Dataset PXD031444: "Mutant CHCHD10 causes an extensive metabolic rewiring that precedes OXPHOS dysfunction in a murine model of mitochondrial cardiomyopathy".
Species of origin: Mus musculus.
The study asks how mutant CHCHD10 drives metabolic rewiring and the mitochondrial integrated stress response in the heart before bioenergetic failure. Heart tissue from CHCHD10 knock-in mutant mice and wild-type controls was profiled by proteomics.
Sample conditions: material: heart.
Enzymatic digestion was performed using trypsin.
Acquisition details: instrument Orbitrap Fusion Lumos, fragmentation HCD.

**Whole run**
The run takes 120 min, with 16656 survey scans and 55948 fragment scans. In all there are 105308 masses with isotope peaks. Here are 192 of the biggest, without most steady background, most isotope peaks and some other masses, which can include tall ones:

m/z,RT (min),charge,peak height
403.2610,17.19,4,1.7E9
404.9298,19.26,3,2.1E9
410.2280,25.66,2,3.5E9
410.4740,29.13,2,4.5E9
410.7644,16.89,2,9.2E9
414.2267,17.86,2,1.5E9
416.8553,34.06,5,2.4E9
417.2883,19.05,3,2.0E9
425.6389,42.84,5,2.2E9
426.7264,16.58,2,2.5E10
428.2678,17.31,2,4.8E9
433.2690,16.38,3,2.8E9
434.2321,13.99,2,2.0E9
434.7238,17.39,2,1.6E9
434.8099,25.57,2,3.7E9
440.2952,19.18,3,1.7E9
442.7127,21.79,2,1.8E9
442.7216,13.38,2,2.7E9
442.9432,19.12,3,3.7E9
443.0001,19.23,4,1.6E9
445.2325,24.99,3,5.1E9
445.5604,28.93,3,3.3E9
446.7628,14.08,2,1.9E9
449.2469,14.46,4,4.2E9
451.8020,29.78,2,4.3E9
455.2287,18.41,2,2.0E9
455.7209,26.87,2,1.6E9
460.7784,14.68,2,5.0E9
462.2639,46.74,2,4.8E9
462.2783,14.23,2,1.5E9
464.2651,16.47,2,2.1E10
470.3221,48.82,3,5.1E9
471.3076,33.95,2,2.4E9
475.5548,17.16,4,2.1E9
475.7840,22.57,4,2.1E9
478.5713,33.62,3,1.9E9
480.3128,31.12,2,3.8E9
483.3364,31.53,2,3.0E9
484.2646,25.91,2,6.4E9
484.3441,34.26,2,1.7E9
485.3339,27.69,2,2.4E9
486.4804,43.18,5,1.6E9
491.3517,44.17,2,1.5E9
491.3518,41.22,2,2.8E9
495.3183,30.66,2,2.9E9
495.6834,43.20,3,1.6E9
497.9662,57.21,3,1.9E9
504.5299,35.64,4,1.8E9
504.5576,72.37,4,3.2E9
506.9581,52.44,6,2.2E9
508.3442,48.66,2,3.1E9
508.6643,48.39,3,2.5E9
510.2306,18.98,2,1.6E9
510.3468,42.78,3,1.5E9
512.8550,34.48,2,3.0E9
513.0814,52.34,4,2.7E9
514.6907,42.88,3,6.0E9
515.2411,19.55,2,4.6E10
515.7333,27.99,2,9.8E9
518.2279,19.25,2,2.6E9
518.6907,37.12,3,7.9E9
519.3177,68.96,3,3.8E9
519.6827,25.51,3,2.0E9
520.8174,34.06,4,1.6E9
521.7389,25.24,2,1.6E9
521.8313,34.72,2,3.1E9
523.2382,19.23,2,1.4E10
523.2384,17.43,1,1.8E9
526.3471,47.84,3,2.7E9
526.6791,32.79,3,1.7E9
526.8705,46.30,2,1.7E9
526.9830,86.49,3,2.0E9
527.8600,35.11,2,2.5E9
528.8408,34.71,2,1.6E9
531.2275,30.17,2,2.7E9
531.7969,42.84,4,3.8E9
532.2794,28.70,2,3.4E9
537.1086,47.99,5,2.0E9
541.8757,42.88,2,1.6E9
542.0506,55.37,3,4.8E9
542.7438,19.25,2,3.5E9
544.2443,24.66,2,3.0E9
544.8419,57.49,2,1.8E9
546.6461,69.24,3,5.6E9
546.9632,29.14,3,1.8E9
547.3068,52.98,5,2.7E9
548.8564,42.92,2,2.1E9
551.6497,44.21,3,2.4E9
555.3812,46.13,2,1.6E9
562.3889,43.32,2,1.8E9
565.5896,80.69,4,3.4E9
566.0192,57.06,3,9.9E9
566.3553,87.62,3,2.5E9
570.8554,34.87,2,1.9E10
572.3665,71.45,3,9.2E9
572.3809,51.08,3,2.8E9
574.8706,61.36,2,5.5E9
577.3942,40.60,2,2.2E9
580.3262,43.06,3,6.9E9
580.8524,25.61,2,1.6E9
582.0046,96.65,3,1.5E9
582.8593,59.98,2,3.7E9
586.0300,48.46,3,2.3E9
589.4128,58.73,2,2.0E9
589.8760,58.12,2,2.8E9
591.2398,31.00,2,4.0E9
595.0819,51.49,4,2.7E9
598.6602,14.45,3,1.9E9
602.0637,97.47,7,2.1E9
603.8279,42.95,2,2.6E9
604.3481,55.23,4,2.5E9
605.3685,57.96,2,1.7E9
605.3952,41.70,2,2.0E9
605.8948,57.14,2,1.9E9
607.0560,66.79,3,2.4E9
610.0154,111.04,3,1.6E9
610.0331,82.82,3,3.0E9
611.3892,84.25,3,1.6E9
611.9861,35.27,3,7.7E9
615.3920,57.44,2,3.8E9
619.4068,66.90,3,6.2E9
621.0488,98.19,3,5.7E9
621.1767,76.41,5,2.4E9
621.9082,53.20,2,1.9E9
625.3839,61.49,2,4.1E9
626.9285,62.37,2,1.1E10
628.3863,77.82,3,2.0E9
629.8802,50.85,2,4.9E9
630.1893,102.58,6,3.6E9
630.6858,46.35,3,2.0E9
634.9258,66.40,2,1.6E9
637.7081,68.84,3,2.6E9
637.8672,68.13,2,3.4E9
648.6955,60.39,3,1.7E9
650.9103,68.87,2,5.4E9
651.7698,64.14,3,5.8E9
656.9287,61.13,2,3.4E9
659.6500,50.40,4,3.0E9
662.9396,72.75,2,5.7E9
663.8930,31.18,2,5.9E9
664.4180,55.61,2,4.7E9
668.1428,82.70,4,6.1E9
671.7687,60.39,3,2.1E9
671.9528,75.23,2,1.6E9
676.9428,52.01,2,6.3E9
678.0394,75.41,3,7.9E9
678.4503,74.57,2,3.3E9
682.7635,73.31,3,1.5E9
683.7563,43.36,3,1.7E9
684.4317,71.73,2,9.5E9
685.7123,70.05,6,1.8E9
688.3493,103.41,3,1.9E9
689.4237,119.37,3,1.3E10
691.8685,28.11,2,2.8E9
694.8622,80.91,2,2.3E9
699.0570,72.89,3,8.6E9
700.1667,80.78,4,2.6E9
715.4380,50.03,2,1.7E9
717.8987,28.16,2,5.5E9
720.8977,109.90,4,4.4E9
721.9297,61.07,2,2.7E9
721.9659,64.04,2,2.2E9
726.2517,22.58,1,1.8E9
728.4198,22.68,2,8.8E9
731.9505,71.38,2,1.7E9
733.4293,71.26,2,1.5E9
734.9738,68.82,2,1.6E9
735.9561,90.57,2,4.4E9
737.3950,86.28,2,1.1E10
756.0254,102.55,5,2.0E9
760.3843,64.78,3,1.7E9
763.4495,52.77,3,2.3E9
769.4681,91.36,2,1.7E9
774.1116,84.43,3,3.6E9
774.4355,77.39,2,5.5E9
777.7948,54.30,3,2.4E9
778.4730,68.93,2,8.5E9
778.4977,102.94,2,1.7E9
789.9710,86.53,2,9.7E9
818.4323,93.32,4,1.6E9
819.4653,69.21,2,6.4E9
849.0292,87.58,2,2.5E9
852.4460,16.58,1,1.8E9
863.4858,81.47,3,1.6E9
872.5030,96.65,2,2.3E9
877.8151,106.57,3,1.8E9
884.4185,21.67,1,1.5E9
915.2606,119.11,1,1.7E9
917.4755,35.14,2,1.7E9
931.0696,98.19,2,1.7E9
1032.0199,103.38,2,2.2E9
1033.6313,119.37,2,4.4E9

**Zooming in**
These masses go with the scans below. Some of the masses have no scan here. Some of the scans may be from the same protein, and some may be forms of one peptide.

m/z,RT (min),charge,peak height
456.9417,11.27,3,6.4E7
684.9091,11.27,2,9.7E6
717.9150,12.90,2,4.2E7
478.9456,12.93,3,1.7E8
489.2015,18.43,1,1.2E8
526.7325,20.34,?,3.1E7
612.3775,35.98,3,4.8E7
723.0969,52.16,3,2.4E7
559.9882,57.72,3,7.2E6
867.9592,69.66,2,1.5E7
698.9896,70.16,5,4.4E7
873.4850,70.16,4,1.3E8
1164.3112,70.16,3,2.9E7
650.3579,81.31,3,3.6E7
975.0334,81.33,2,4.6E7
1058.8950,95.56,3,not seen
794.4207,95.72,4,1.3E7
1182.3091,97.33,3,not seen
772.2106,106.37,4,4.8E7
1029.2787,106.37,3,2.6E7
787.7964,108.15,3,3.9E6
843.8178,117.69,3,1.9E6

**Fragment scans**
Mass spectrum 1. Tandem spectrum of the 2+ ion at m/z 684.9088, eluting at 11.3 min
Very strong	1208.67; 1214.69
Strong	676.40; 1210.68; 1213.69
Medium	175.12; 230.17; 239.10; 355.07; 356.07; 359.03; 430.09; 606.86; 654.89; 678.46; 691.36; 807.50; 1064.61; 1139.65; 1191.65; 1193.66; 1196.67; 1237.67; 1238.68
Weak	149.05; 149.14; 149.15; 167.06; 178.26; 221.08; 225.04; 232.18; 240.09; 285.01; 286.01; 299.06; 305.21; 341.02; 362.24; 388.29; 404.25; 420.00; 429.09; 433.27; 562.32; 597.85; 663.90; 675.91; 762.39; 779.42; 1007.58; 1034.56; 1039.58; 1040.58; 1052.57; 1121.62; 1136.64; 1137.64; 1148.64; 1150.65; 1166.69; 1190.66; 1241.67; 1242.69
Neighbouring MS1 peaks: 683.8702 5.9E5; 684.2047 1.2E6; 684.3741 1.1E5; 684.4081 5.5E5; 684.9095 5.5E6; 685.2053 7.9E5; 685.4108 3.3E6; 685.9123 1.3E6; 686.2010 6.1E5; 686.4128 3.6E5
Proposed peptide: (+304.21)-GAEEAK(+304.21)R 0.99
Source protein: Phosphoglycerate mutase 2 (Pgam2, O70250)
Marked peaks:
175.12  y1
305.21  cleaved tag
362.24  b1
404.25  y4++
433.27  b2
562.32  b3
597.85  b6++
675.91  precursor-H2O++
676.40  precursor-NH3++
678.46  y3
691.36  b4
762.39  b5
807.50  y4
1007.58  y6

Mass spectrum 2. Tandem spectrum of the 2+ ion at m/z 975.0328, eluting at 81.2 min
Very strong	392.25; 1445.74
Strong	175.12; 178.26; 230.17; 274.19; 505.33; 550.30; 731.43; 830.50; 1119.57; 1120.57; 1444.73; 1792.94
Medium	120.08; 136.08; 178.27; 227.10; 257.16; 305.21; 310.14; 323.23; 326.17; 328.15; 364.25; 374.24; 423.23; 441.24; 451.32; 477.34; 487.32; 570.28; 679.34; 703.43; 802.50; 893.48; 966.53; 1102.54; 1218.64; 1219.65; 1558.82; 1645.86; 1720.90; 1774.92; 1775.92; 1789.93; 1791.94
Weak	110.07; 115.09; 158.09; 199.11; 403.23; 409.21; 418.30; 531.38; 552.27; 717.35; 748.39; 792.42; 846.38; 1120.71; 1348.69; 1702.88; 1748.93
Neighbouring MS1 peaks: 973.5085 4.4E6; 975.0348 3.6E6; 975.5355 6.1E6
Proposed peptide: (+304.21)-SLPEVPETIEFEVR 0.99
Source protein: Basement membrane-specific heparan sulfate proteoglycan core protein (Hspg2, Q05793)
Marked peaks:
120.08  immonium F
158.09  y1-NH3
175.12  y1
199.11  int PE-CO
227.10  int PE
257.16  y2-NH3
274.19  y2
305.21  cleaved tag
310.14  int PET-H2O
326.17  int PEV
328.15  int PET
364.25  a1
392.25  b1
403.23  y3
423.23  int PEVP
441.24  int PETI
477.34  a2
487.32  b2-H2O
505.33  b2
550.30  y4
552.27  int PEVPE
570.28  int PETIE
679.34  y5
703.43  a4
717.35  int PETIEF
731.43  b4
792.42  y6
802.50  a5
830.50  b5
893.48  y7
1102.54  y9-NH3
1119.57  y9
1120.57  y9 isotope
1218.64  y10
1219.65  y10 isotope
1444.73  y12

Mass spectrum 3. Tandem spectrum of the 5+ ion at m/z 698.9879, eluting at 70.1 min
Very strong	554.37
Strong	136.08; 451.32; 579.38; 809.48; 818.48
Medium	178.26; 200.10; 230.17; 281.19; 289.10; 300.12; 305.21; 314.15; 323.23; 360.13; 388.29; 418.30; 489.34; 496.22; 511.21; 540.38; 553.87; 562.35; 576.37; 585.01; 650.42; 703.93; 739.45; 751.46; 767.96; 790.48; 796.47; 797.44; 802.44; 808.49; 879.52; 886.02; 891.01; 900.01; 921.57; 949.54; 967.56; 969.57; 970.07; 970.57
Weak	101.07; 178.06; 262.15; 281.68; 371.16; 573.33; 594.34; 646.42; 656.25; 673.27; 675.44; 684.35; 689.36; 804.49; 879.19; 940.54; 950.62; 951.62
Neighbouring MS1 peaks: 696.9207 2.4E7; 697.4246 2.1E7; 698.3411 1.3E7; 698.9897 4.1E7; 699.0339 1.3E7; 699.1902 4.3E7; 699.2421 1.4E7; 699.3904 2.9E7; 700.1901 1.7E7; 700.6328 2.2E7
Proposed peptide: (+304.21)-IASVK(+304.21)PSDAGTYVC(+57.02)QAQNALGTAQK(+304.21) 0.99
Source protein: Basement membrane-specific heparan sulfate proteoglycan core protein (Hspg2, Q05793)
Marked peaks:
101.07  immonium Q
136.08  immonium Y
200.10  int QA
281.68  y2-NH3++
289.10  int C(+57.02)Q
300.12  int PSD
305.21  cleaved tag
314.15  int AQN
360.13  int C(+57.02)QA
371.16  int PSDA
418.30  b1
451.32  y1
489.34  b2
554.37  b5++
562.35  y2-NH3
576.37  b3
579.38  y2
646.42  b7++
650.42  y3
675.44  b4
703.93  b8++
739.45  b9++
751.46  y4
767.96  b10++
790.48  y5-H2O
808.49  y5
809.48  b11-H2O++
818.48  b11++
891.01  b12-H2O++
900.01  b12++
921.57  y6
940.54  b13-H2O++
949.54  b13++

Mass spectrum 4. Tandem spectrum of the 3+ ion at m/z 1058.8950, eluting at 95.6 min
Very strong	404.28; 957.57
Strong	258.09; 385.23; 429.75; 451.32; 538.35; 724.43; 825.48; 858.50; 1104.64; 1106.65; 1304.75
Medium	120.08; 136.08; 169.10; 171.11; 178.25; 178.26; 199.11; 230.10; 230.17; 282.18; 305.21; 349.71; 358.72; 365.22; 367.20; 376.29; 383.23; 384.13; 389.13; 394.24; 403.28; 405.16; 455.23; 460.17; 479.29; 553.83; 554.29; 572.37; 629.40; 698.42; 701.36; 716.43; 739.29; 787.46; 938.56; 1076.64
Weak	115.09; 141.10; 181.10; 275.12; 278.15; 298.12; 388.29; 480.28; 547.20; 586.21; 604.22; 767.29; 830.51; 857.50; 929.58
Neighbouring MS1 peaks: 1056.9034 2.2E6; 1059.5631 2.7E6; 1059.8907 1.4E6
Proposed peptide: (+304.21)-VPAGSAAVFPC(+57.02)MASGYPTPAITWSK(+304.21) 0.99
Source protein: Basement membrane-specific heparan sulfate proteoglycan core protein (Hspg2, Q05793)
Marked peaks:
120.08  immonium F
136.08  immonium Y
141.10  int PA-CO
169.10  int PA
171.11  int AV
181.10  int PT-H2O
199.11  int PT
230.10  int PC(+57.02)-CO
258.09  int PC(+57.02)
282.18  int PAI
305.21  cleaved tag
367.20  int PTPA
376.29  a1
383.23  int TPAI
389.13  int PC(+57.02)M
404.28  b1
405.16  int FPC(+57.02)
451.32  y1
455.23  int PAGSAA
460.17  int PC(+57.02)MA
480.28  int PTPAI
538.35  y2
547.20  int PC(+57.02)MAS
553.83  y7++
572.37  b3
604.22  int PC(+57.02)MASG
629.40  b4
698.42  b5-H2O
716.43  b5
724.43  y3
787.46  b6
825.48  y4
830.51  a7
858.50  b7
929.58  a8
938.56  y5
957.57  b8
1076.64  a9
1104.64  b9
1106.65  y7
1304.75  y9

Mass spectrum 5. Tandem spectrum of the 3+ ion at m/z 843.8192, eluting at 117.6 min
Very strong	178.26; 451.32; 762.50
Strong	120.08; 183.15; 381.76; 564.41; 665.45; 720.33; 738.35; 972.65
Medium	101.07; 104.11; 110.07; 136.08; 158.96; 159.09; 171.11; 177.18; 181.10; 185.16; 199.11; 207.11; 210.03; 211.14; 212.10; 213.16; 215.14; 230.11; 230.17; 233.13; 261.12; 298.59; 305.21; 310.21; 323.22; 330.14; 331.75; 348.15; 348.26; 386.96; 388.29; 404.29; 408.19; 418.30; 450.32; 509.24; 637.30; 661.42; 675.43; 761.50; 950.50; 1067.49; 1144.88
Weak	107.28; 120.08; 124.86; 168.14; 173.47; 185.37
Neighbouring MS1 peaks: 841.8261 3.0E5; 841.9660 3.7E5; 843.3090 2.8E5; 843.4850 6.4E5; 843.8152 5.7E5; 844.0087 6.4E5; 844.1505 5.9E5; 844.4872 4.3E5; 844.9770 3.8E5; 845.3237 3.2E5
Proposed peptide: VIPYFTQTPYSFLPLPTIK(+304.21) 0.90
Source protein: Basement membrane-specific heparan sulfate proteoglycan core protein (Hspg2, Q05793)
Marked peaks:
101.07  immonium Q
120.08  immonium F
136.08  immonium Y
171.11  int TP-CO
181.10  int TP-H2O
183.15  int IP-CO
185.16  a2
199.11  int TP
211.14  int IP
212.10  int TQ-H2O
213.16  b2
215.14  int TI
230.11  int TQ
233.13  int PY-CO
261.12  int PY
305.21  cleaved tag
310.21  b3
330.14  int PYS-H2O
348.15  int PYS
381.76  y4++
408.19  int PYF
451.32  y1
509.24  int PYFT
564.41  y2
637.30  int PYFTQ
665.45  y3
738.35  int PYFTQT
762.50  y4
950.50  b8
972.65  y6

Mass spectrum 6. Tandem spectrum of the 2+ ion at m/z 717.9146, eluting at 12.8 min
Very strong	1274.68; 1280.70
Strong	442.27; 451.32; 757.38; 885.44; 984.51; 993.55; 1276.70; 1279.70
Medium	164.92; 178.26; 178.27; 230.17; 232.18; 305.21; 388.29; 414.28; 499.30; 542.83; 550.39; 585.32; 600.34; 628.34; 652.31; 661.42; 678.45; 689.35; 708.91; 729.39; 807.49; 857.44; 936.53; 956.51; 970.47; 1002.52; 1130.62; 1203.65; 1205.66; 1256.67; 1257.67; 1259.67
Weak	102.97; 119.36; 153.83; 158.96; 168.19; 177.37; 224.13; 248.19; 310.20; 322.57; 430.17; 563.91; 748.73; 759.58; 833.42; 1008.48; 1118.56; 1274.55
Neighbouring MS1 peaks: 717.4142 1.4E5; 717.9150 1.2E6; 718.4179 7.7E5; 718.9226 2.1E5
Proposed peptide: (+304.21)-HGEEQVK(+304.21) 0.99
Source protein: Phosphoglycerate mutase 2 (Pgam2, O70250)
Marked peaks:
305.21  cleaved tag
414.28  a1
442.27  b1
451.32  y1
499.30  b2
550.39  y2
600.34  a3
628.34  b3
661.42  y3-NH3
678.45  y3
708.91  precursor-H2O++
729.39  a4
757.38  b4
807.49  y4
857.44  a5
885.44  b5
936.53  y5
984.51  b6
993.55  y6

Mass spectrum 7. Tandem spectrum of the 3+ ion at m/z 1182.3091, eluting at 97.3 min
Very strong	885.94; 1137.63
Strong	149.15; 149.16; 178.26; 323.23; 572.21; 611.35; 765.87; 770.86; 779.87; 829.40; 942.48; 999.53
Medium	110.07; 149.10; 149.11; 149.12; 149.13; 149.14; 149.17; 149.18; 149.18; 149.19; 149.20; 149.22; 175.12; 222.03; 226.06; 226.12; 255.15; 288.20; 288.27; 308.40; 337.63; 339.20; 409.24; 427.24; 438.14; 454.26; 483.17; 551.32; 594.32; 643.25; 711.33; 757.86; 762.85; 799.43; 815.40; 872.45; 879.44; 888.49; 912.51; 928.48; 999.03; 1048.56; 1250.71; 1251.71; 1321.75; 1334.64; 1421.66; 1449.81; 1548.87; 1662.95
Proposed peptide: (+304.21)-C(+57.02)AATN(-17.03)AAGTTQSHVLLLVQALPQISTPPEIR 0.45; alternatively (+304.21)-C(+57.02)AATNAAGTTQ(-17.03)SHVLLLVQALPQISTPPEIR 0.25; alternatively none of these 0.30
The site of the modification is ambiguous.
Source protein: Basement membrane-specific heparan sulfate proteoglycan core protein (Hspg2, Q05793), if the peptide is right
Marked peaks (best match):
110.07  immonium H
175.12  y1
226.12  int PQ
288.20  y2
339.20  int LPQ
594.32  y5-NH3
611.35  y5
770.86  b13-H2O++
779.87  b13++
799.43  y7
829.40  b14++
885.94  b15++
912.51  y8
942.48  b16++
999.03  b17++
1048.56  b18++
1137.63  y10
1250.71  y11
1251.71  y11 isotope
1321.75  y12
1334.64  b11
1421.66  b12
1449.81  y13
1548.87  y14

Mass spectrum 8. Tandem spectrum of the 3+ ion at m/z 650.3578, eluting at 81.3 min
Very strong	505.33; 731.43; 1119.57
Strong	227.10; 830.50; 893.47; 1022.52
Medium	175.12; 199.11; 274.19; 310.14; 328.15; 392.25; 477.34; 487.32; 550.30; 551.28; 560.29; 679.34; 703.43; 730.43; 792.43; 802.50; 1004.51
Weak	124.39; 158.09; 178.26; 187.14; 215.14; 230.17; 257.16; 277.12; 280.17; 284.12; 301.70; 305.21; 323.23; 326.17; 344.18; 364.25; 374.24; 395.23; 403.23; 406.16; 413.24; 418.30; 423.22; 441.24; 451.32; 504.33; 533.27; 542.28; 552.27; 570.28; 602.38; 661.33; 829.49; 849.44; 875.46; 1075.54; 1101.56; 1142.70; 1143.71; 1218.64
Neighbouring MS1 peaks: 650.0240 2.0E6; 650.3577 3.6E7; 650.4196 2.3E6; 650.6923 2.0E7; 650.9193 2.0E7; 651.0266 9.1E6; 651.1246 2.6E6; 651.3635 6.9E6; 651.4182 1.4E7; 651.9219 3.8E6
The same neutral mass as scan 2, at another charge and at about the same time. Shared peaks include that scan's y2, y3, y4, y5, y6, y7, y9 and y10.
Proposed peptide: (+304.21)-SLPEVPETIEFEVR 0.99
Source protein: Basement membrane-specific heparan sulfate proteoglycan core protein (Hspg2, Q05793)
Marked peaks:
158.09  y1-NH3
175.12  y1
187.14  int TI-CO
199.11  int PE-CO
215.14  int TI
227.10  int PE
257.16  y2-NH3
274.19  y2
277.12  int EF
305.21  cleaved tag
310.14  int PET-H2O
326.17  int PEV
328.15  int PET
344.18  int ETI
364.25  a1
392.25  b1
403.23  y3
406.16  int EFE
423.22  int PEVP
441.24  int PETI
477.34  a2
487.32  b2-H2O
505.33  b2
533.27  y4-NH3
550.30  y4
551.28  y9-H2O++
552.27  int PEVPE
560.29  y9++
570.28  int PETIE
602.38  b3
661.33  y5-H2O
679.34  y5
703.43  a4
731.43  b4
792.43  y6
802.50  a5
830.50  b5
875.46  y7-H2O
893.47  y7
1004.51  y8-H2O
1022.52  y8
1101.56  y9-H2O
1119.57  y9
1218.64  y10

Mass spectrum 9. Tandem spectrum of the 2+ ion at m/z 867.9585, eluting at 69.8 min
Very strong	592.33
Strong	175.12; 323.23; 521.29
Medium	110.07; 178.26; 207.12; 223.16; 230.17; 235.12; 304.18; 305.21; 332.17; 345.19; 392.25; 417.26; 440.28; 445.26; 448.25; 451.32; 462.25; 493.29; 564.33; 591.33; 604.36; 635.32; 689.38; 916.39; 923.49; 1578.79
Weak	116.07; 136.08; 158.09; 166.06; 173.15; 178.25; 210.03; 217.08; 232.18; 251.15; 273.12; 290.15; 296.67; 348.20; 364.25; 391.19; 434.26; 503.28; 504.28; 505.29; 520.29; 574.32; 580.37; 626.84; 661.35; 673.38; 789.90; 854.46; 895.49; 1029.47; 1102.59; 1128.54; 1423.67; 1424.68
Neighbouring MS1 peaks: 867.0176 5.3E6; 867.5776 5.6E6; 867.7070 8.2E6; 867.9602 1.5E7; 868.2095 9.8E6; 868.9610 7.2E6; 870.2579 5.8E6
Proposed peptide: no peptide assigned

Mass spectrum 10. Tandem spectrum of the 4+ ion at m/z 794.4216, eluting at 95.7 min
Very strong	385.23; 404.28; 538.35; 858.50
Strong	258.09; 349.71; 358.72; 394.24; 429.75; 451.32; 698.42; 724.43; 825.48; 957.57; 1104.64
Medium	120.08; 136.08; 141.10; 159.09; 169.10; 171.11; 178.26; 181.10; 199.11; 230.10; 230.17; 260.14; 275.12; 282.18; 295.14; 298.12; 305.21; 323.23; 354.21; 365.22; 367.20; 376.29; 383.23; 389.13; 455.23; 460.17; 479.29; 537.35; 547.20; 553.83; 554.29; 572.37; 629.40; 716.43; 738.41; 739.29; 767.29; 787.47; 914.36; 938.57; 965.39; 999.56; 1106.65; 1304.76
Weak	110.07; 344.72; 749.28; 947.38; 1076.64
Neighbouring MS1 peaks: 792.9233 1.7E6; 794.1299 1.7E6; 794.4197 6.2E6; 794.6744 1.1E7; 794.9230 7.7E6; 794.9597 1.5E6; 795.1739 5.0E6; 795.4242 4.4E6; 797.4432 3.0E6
Same neutral mass as scan 4, in a different charge state and at about the same time. The peaks in common include that scan's y1, y2, y3, y4, y5, y7, y7++ and y9.
Proposed peptide: (+304.21)-VPAGSAAVFPC(+57.02)MASGYPTPAITWSK(+304.21) 0.99
Source protein: Basement membrane-specific heparan sulfate proteoglycan core protein (Hspg2, Q05793)
Marked peaks:
120.08  immonium F
136.08  immonium Y
141.10  int PA-CO
159.09  immonium W
169.10  int PA
171.11  int AV
181.10  int PT-H2O
199.11  int PT
230.10  int PC(+57.02)-CO
258.09  int PC(+57.02)
282.18  int PAI
305.21  cleaved tag
354.21  y3-NH3++
367.20  int PTPA
376.29  a1
383.23  int TPAI
389.13  int PC(+57.02)M
404.28  b1
451.32  y1
455.23  int PAGSAA
460.17  int PC(+57.02)MA
538.35  y2
547.20  int PC(+57.02)MAS
553.83  y7++
572.37  b3
629.40  b4
698.42  b5-H2O
716.43  b5
724.43  y3
787.47  b6
825.48  y4
858.50  b7
938.57  y5
957.57  b8
1076.64  a9
1104.64  b9
1106.65  y7
1304.76  y9

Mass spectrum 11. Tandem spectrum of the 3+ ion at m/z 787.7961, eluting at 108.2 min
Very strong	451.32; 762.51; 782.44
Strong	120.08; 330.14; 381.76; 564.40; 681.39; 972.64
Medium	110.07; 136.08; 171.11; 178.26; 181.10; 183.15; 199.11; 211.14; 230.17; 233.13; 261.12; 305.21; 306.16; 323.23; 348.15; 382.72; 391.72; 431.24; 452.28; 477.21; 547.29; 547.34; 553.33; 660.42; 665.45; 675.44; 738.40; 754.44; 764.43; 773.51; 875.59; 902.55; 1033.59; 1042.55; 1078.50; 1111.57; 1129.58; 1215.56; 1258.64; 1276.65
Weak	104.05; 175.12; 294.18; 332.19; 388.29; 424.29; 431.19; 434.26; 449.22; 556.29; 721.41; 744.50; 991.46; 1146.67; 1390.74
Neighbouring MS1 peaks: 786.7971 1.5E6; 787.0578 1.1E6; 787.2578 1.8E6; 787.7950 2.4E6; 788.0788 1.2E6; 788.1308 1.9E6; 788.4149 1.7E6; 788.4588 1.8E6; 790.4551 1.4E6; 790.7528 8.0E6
Against scan 5, this peptide measures about 168.07 Da lighter. Recurring here: scan 5's y1, y2, y3, y4, y4++ and y6. Moved by the same mass: scan 5's b8 to 782.44 (b4 here).
Proposed peptide: (+304.21)-FTQTPYSFLPLPTIK(+304.21) 0.99
Source protein: Basement membrane-specific heparan sulfate proteoglycan core protein (Hspg2, Q05793)
Marked peaks:
120.08  immonium F
136.08  immonium Y
171.11  int TP-CO
181.10  int TP-H2O
183.15  int LP-CO
199.11  int TP
211.14  int LP
233.13  int PY-CO
261.12  int PY
305.21  cleaved tag
330.14  int PYS-H2O
348.15  int PYS
381.76  y4++
424.29  a1
451.32  y1
452.28  b1
553.33  b2
564.40  y2
665.45  y3
681.39  b3
744.50  y4-H2O
754.44  a4
762.51  y4
764.43  b4-H2O
782.44  b4
875.59  y5
972.64  y6
1042.55  b6
1111.57  b7-H2O
1129.58  b7
1258.64  b8-H2O
1276.65  b8

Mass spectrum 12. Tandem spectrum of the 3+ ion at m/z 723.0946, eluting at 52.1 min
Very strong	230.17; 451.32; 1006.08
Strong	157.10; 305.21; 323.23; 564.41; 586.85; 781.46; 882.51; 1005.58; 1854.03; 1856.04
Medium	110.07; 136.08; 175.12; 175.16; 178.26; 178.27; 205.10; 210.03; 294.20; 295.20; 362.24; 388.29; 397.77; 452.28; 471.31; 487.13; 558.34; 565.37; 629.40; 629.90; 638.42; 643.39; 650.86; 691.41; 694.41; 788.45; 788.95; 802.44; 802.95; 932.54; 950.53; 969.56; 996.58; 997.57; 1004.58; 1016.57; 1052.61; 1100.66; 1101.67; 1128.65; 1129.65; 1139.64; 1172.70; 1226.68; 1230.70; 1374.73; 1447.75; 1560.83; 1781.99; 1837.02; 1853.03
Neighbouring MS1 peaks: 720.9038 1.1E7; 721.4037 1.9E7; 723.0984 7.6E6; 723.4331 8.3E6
Proposed peptide: (+304.21)-GK(+304.21)FSSGITGC(+57.02)IK(+304.21) 0.99
Source protein: Basement membrane-specific heparan sulfate proteoglycan core protein (Hspg2, Q05793)
Marked peaks:
305.21  cleaved tag
362.24  b1
397.77  b2++
451.32  y1
471.31  b3++
558.34  b5++
564.41  y2
586.85  b6++
643.39  b7++
781.46  y4
802.44  b10++
802.95  b10++ isotope
882.51  y5
1052.61  y7
1139.64  y8
1172.70  b6
1226.68  y9

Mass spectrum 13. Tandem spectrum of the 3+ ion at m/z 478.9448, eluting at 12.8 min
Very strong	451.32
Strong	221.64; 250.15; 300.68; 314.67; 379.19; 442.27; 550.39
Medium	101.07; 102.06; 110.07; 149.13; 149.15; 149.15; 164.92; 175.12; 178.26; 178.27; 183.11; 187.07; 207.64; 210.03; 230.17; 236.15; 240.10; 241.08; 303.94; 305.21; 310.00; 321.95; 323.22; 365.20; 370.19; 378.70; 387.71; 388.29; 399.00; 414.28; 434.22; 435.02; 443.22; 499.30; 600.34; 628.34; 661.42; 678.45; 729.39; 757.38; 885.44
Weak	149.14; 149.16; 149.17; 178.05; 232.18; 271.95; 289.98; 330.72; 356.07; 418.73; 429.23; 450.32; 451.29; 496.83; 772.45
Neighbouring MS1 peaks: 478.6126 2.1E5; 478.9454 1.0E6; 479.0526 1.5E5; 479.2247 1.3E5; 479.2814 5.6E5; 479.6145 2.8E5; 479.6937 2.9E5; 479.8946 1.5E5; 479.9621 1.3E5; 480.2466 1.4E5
Same neutral mass as scan 6, at another charge and at about the same time. Shared peaks include that scan's b1, b2, b3, b4, b5, y1, y2 and y3.
Proposed peptide: (+304.21)-HGEEQVK(+304.21) 0.99
Source protein: Phosphoglycerate mutase 2 (Pgam2, O70250)
Marked peaks:
101.07  immonium Q
102.06  immonium E
110.07  immonium H
187.07  int GE
221.64  b1++
250.15  b2++
305.21  cleaved tag
314.67  b3++
370.19  b4-H2O++
379.19  b4++
414.28  a1
434.22  b5-H2O++
442.27  b1
443.22  b5++
451.32  y1
499.30  b2
550.39  y2
600.34  a3
628.34  b3
661.42  y3-NH3
678.45  y3
729.39  a4
757.38  b4
885.44  b5

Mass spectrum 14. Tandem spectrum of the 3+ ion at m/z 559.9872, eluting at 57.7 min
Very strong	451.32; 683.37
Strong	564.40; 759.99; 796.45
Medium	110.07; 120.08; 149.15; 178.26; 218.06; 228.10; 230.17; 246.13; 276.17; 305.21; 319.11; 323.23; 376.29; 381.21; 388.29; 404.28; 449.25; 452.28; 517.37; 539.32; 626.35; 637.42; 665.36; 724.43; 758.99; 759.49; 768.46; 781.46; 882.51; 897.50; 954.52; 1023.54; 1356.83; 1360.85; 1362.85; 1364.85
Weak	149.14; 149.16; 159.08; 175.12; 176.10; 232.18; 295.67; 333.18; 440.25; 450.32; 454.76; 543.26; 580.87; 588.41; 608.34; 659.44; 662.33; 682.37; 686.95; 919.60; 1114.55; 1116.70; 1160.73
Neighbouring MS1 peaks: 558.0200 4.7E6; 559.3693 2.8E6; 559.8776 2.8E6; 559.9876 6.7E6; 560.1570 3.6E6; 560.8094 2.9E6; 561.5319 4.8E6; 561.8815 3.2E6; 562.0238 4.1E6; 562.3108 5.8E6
Against scan 12, this peptide measures about 489.32 Da lighter. Shared peaks include scan 12's y1, y2, y4 and y5. Moved by the same mass: that scan's b6 to 683.37 (b4 here).
Proposed peptide: (+304.21)-FSSGITGC(+57.02)IK(+304.21) 0.99
Source protein: Basement membrane-specific heparan sulfate proteoglycan core protein (Hspg2, Q05793)
Marked peaks:
120.08  immonium F
159.08  int TG
218.06  int GC(+57.02)
305.21  cleaved tag
319.11  int TGC(+57.02)
451.32  y1
452.28  b1
539.32  b2
564.40  y2
608.34  b3-H2O
626.35  b3
665.36  b4-H2O
683.37  b4
724.43  y3
768.46  a5
781.46  y4
796.45  b5
882.51  y5
897.50  b6
954.52  b7
1114.55  b8

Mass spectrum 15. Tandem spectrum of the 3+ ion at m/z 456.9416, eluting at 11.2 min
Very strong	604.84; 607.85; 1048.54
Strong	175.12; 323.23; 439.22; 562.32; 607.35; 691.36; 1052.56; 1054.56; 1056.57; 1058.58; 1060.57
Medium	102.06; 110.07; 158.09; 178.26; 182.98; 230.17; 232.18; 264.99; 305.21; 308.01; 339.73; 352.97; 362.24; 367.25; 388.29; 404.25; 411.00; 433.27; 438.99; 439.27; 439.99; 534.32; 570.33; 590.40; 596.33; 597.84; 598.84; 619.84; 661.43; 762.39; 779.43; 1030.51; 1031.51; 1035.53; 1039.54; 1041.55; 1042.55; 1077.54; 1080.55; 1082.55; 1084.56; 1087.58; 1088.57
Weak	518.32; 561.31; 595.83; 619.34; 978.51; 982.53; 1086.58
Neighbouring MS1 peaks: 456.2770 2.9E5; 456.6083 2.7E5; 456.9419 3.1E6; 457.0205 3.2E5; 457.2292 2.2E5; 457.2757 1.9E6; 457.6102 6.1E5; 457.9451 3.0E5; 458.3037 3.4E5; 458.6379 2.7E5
The same neutral mass as scan 1, at another charge and at about the same time. Shared peaks include scan 1's b1, b2, b3, b4, b5, y1 and y4++.
Proposed peptide: (+304.21)-GAEEAK(+304.21)R 0.99
Source protein: Phosphoglycerate mutase 2 (Pgam2, O70250)
Marked peaks:
102.06  immonium E
158.09  y1-NH3
175.12  y1
305.21  cleaved tag
339.73  y3++
362.24  b1
404.25  y4++
433.27  b2
534.32  a3
562.32  b3
590.40  y2-NH3
661.43  y3-NH3
691.36  b4
762.39  b5

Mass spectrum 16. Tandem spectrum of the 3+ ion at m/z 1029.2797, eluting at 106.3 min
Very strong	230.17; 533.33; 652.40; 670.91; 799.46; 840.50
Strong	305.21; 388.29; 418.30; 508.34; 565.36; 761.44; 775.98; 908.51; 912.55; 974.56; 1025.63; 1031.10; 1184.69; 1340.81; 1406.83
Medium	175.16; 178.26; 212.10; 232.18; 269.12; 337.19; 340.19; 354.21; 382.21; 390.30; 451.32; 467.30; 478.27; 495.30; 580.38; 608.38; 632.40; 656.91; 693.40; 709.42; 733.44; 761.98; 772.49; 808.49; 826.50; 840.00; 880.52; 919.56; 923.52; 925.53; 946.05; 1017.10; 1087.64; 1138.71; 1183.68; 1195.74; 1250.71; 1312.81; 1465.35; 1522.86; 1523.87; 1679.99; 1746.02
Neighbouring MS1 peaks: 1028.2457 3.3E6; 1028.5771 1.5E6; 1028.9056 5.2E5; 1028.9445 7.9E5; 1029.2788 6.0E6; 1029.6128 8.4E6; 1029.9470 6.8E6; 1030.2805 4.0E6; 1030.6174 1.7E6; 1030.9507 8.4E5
Proposed peptide: (+304.21)-LDVEFK(+304.21)PLEPNGILLFSGGK(+304.21) 0.99
Source protein: Basement membrane-specific heparan sulfate proteoglycan core protein (Hspg2, Q05793)
Marked peaks:
212.10  int PN
269.12  int PNG
305.21  cleaved tag
340.19  int PLE
382.21  int PNGI
390.30  a1
418.30  b1
451.32  y1
508.34  y2
533.33  b2
565.36  y3
580.38  int FK(+304.21)
608.38  int PNGILL
632.40  b3
652.40  y4
670.91  b6++
709.42  int EFK(+304.21)
733.44  a4
761.44  b4
772.49  int K(+304.21)PLE
775.98  b8++
799.46  y5
808.49  int VEFK(+304.21)
840.50  b9++
880.52  b10-NH3++
908.51  b5
912.55  y6
946.05  b11++
974.56  b12++
1025.63  y7
1031.10  b13++
1087.64  b14++
1138.71  y8
1195.74  y9
1312.81  a6
1340.81  b6
1406.83  y11
1679.99  b9
1746.02  y14

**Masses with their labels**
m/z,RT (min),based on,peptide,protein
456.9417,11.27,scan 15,(+304.21)-GAEEAK(+304.21)R,Pgam2
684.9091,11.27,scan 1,(+304.21)-GAEEAK(+304.21)R,Pgam2
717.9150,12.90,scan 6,(+304.21)-HGEEQVK(+304.21),Pgam2
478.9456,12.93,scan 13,(+304.21)-HGEEQVK(+304.21),Pgam2
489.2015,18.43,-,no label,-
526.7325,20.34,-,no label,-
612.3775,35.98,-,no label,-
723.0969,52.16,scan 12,(+304.21)-GK(+304.21)FSSGITGC(+57.02)IK(+304.21),Hspg2
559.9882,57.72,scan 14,(+304.21)-FSSGITGC(+57.02)IK(+304.21),Hspg2
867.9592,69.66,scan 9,no label,-
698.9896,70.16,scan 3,(+304.21)-IASVK(+304.21)PSDAGTYVC(+57.02)QAQNALGTAQK(+304.21),Hspg2
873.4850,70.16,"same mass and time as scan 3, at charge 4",(+304.21)-IASVK(+304.21)PSDAGTYVC(+57.02)QAQNALGTAQK(+304.21),Hspg2
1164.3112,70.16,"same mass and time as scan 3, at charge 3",(+304.21)-IASVK(+304.21)PSDAGTYVC(+57.02)QAQNALGTAQK(+304.21),Hspg2
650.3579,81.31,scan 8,(+304.21)-SLPEVPETIEFEVR,Hspg2
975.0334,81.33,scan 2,(+304.21)-SLPEVPETIEFEVR,Hspg2
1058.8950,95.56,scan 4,(+304.21)-VPAGSAAVFPC(+57.02)MASGYPTPAITWSK(+304.21),Hspg2
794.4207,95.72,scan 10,(+304.21)-VPAGSAAVFPC(+57.02)MASGYPTPAITWSK(+304.21),Hspg2
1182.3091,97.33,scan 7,(+304.21)-C(+57.02)AATN(-17.03)AAGTTQSHVLLLVQALPQISTPPEIR (only a guess),"Hspg2, if the peptide is right"
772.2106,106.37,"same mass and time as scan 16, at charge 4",(+304.21)-LDVEFK(+304.21)PLEPNGILLFSGGK(+304.21),Hspg2
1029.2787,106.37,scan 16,(+304.21)-LDVEFK(+304.21)PLEPNGILLFSGGK(+304.21),Hspg2
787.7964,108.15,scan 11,(+304.21)-FTQTPYSFLPLPTIK(+304.21),Hspg2
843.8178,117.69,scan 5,VIPYFTQTPYSFLPLPTIK(+304.21),Hspg2

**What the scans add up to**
- Scans 1, 6, 13 and 15: 2 peptides of Phosphoglycerate mutase 2 (Pgam2, O70250). These scans cover residues 34-40 and 107-113 of its 253 residues.
- Scans 2, 3, 4, 5, 8, 10, 11, 12, 14 and 16: 8 peptides of Basement membrane-specific heparan sulfate proteoglycan core protein (Hspg2, Q05793). These scans cover residues 2493-2517, 2907-2931, 2983-3001, 3270-3289, 3539-3552 and 3662-3673 of its 3707 residues. Scan 7 may belong here too.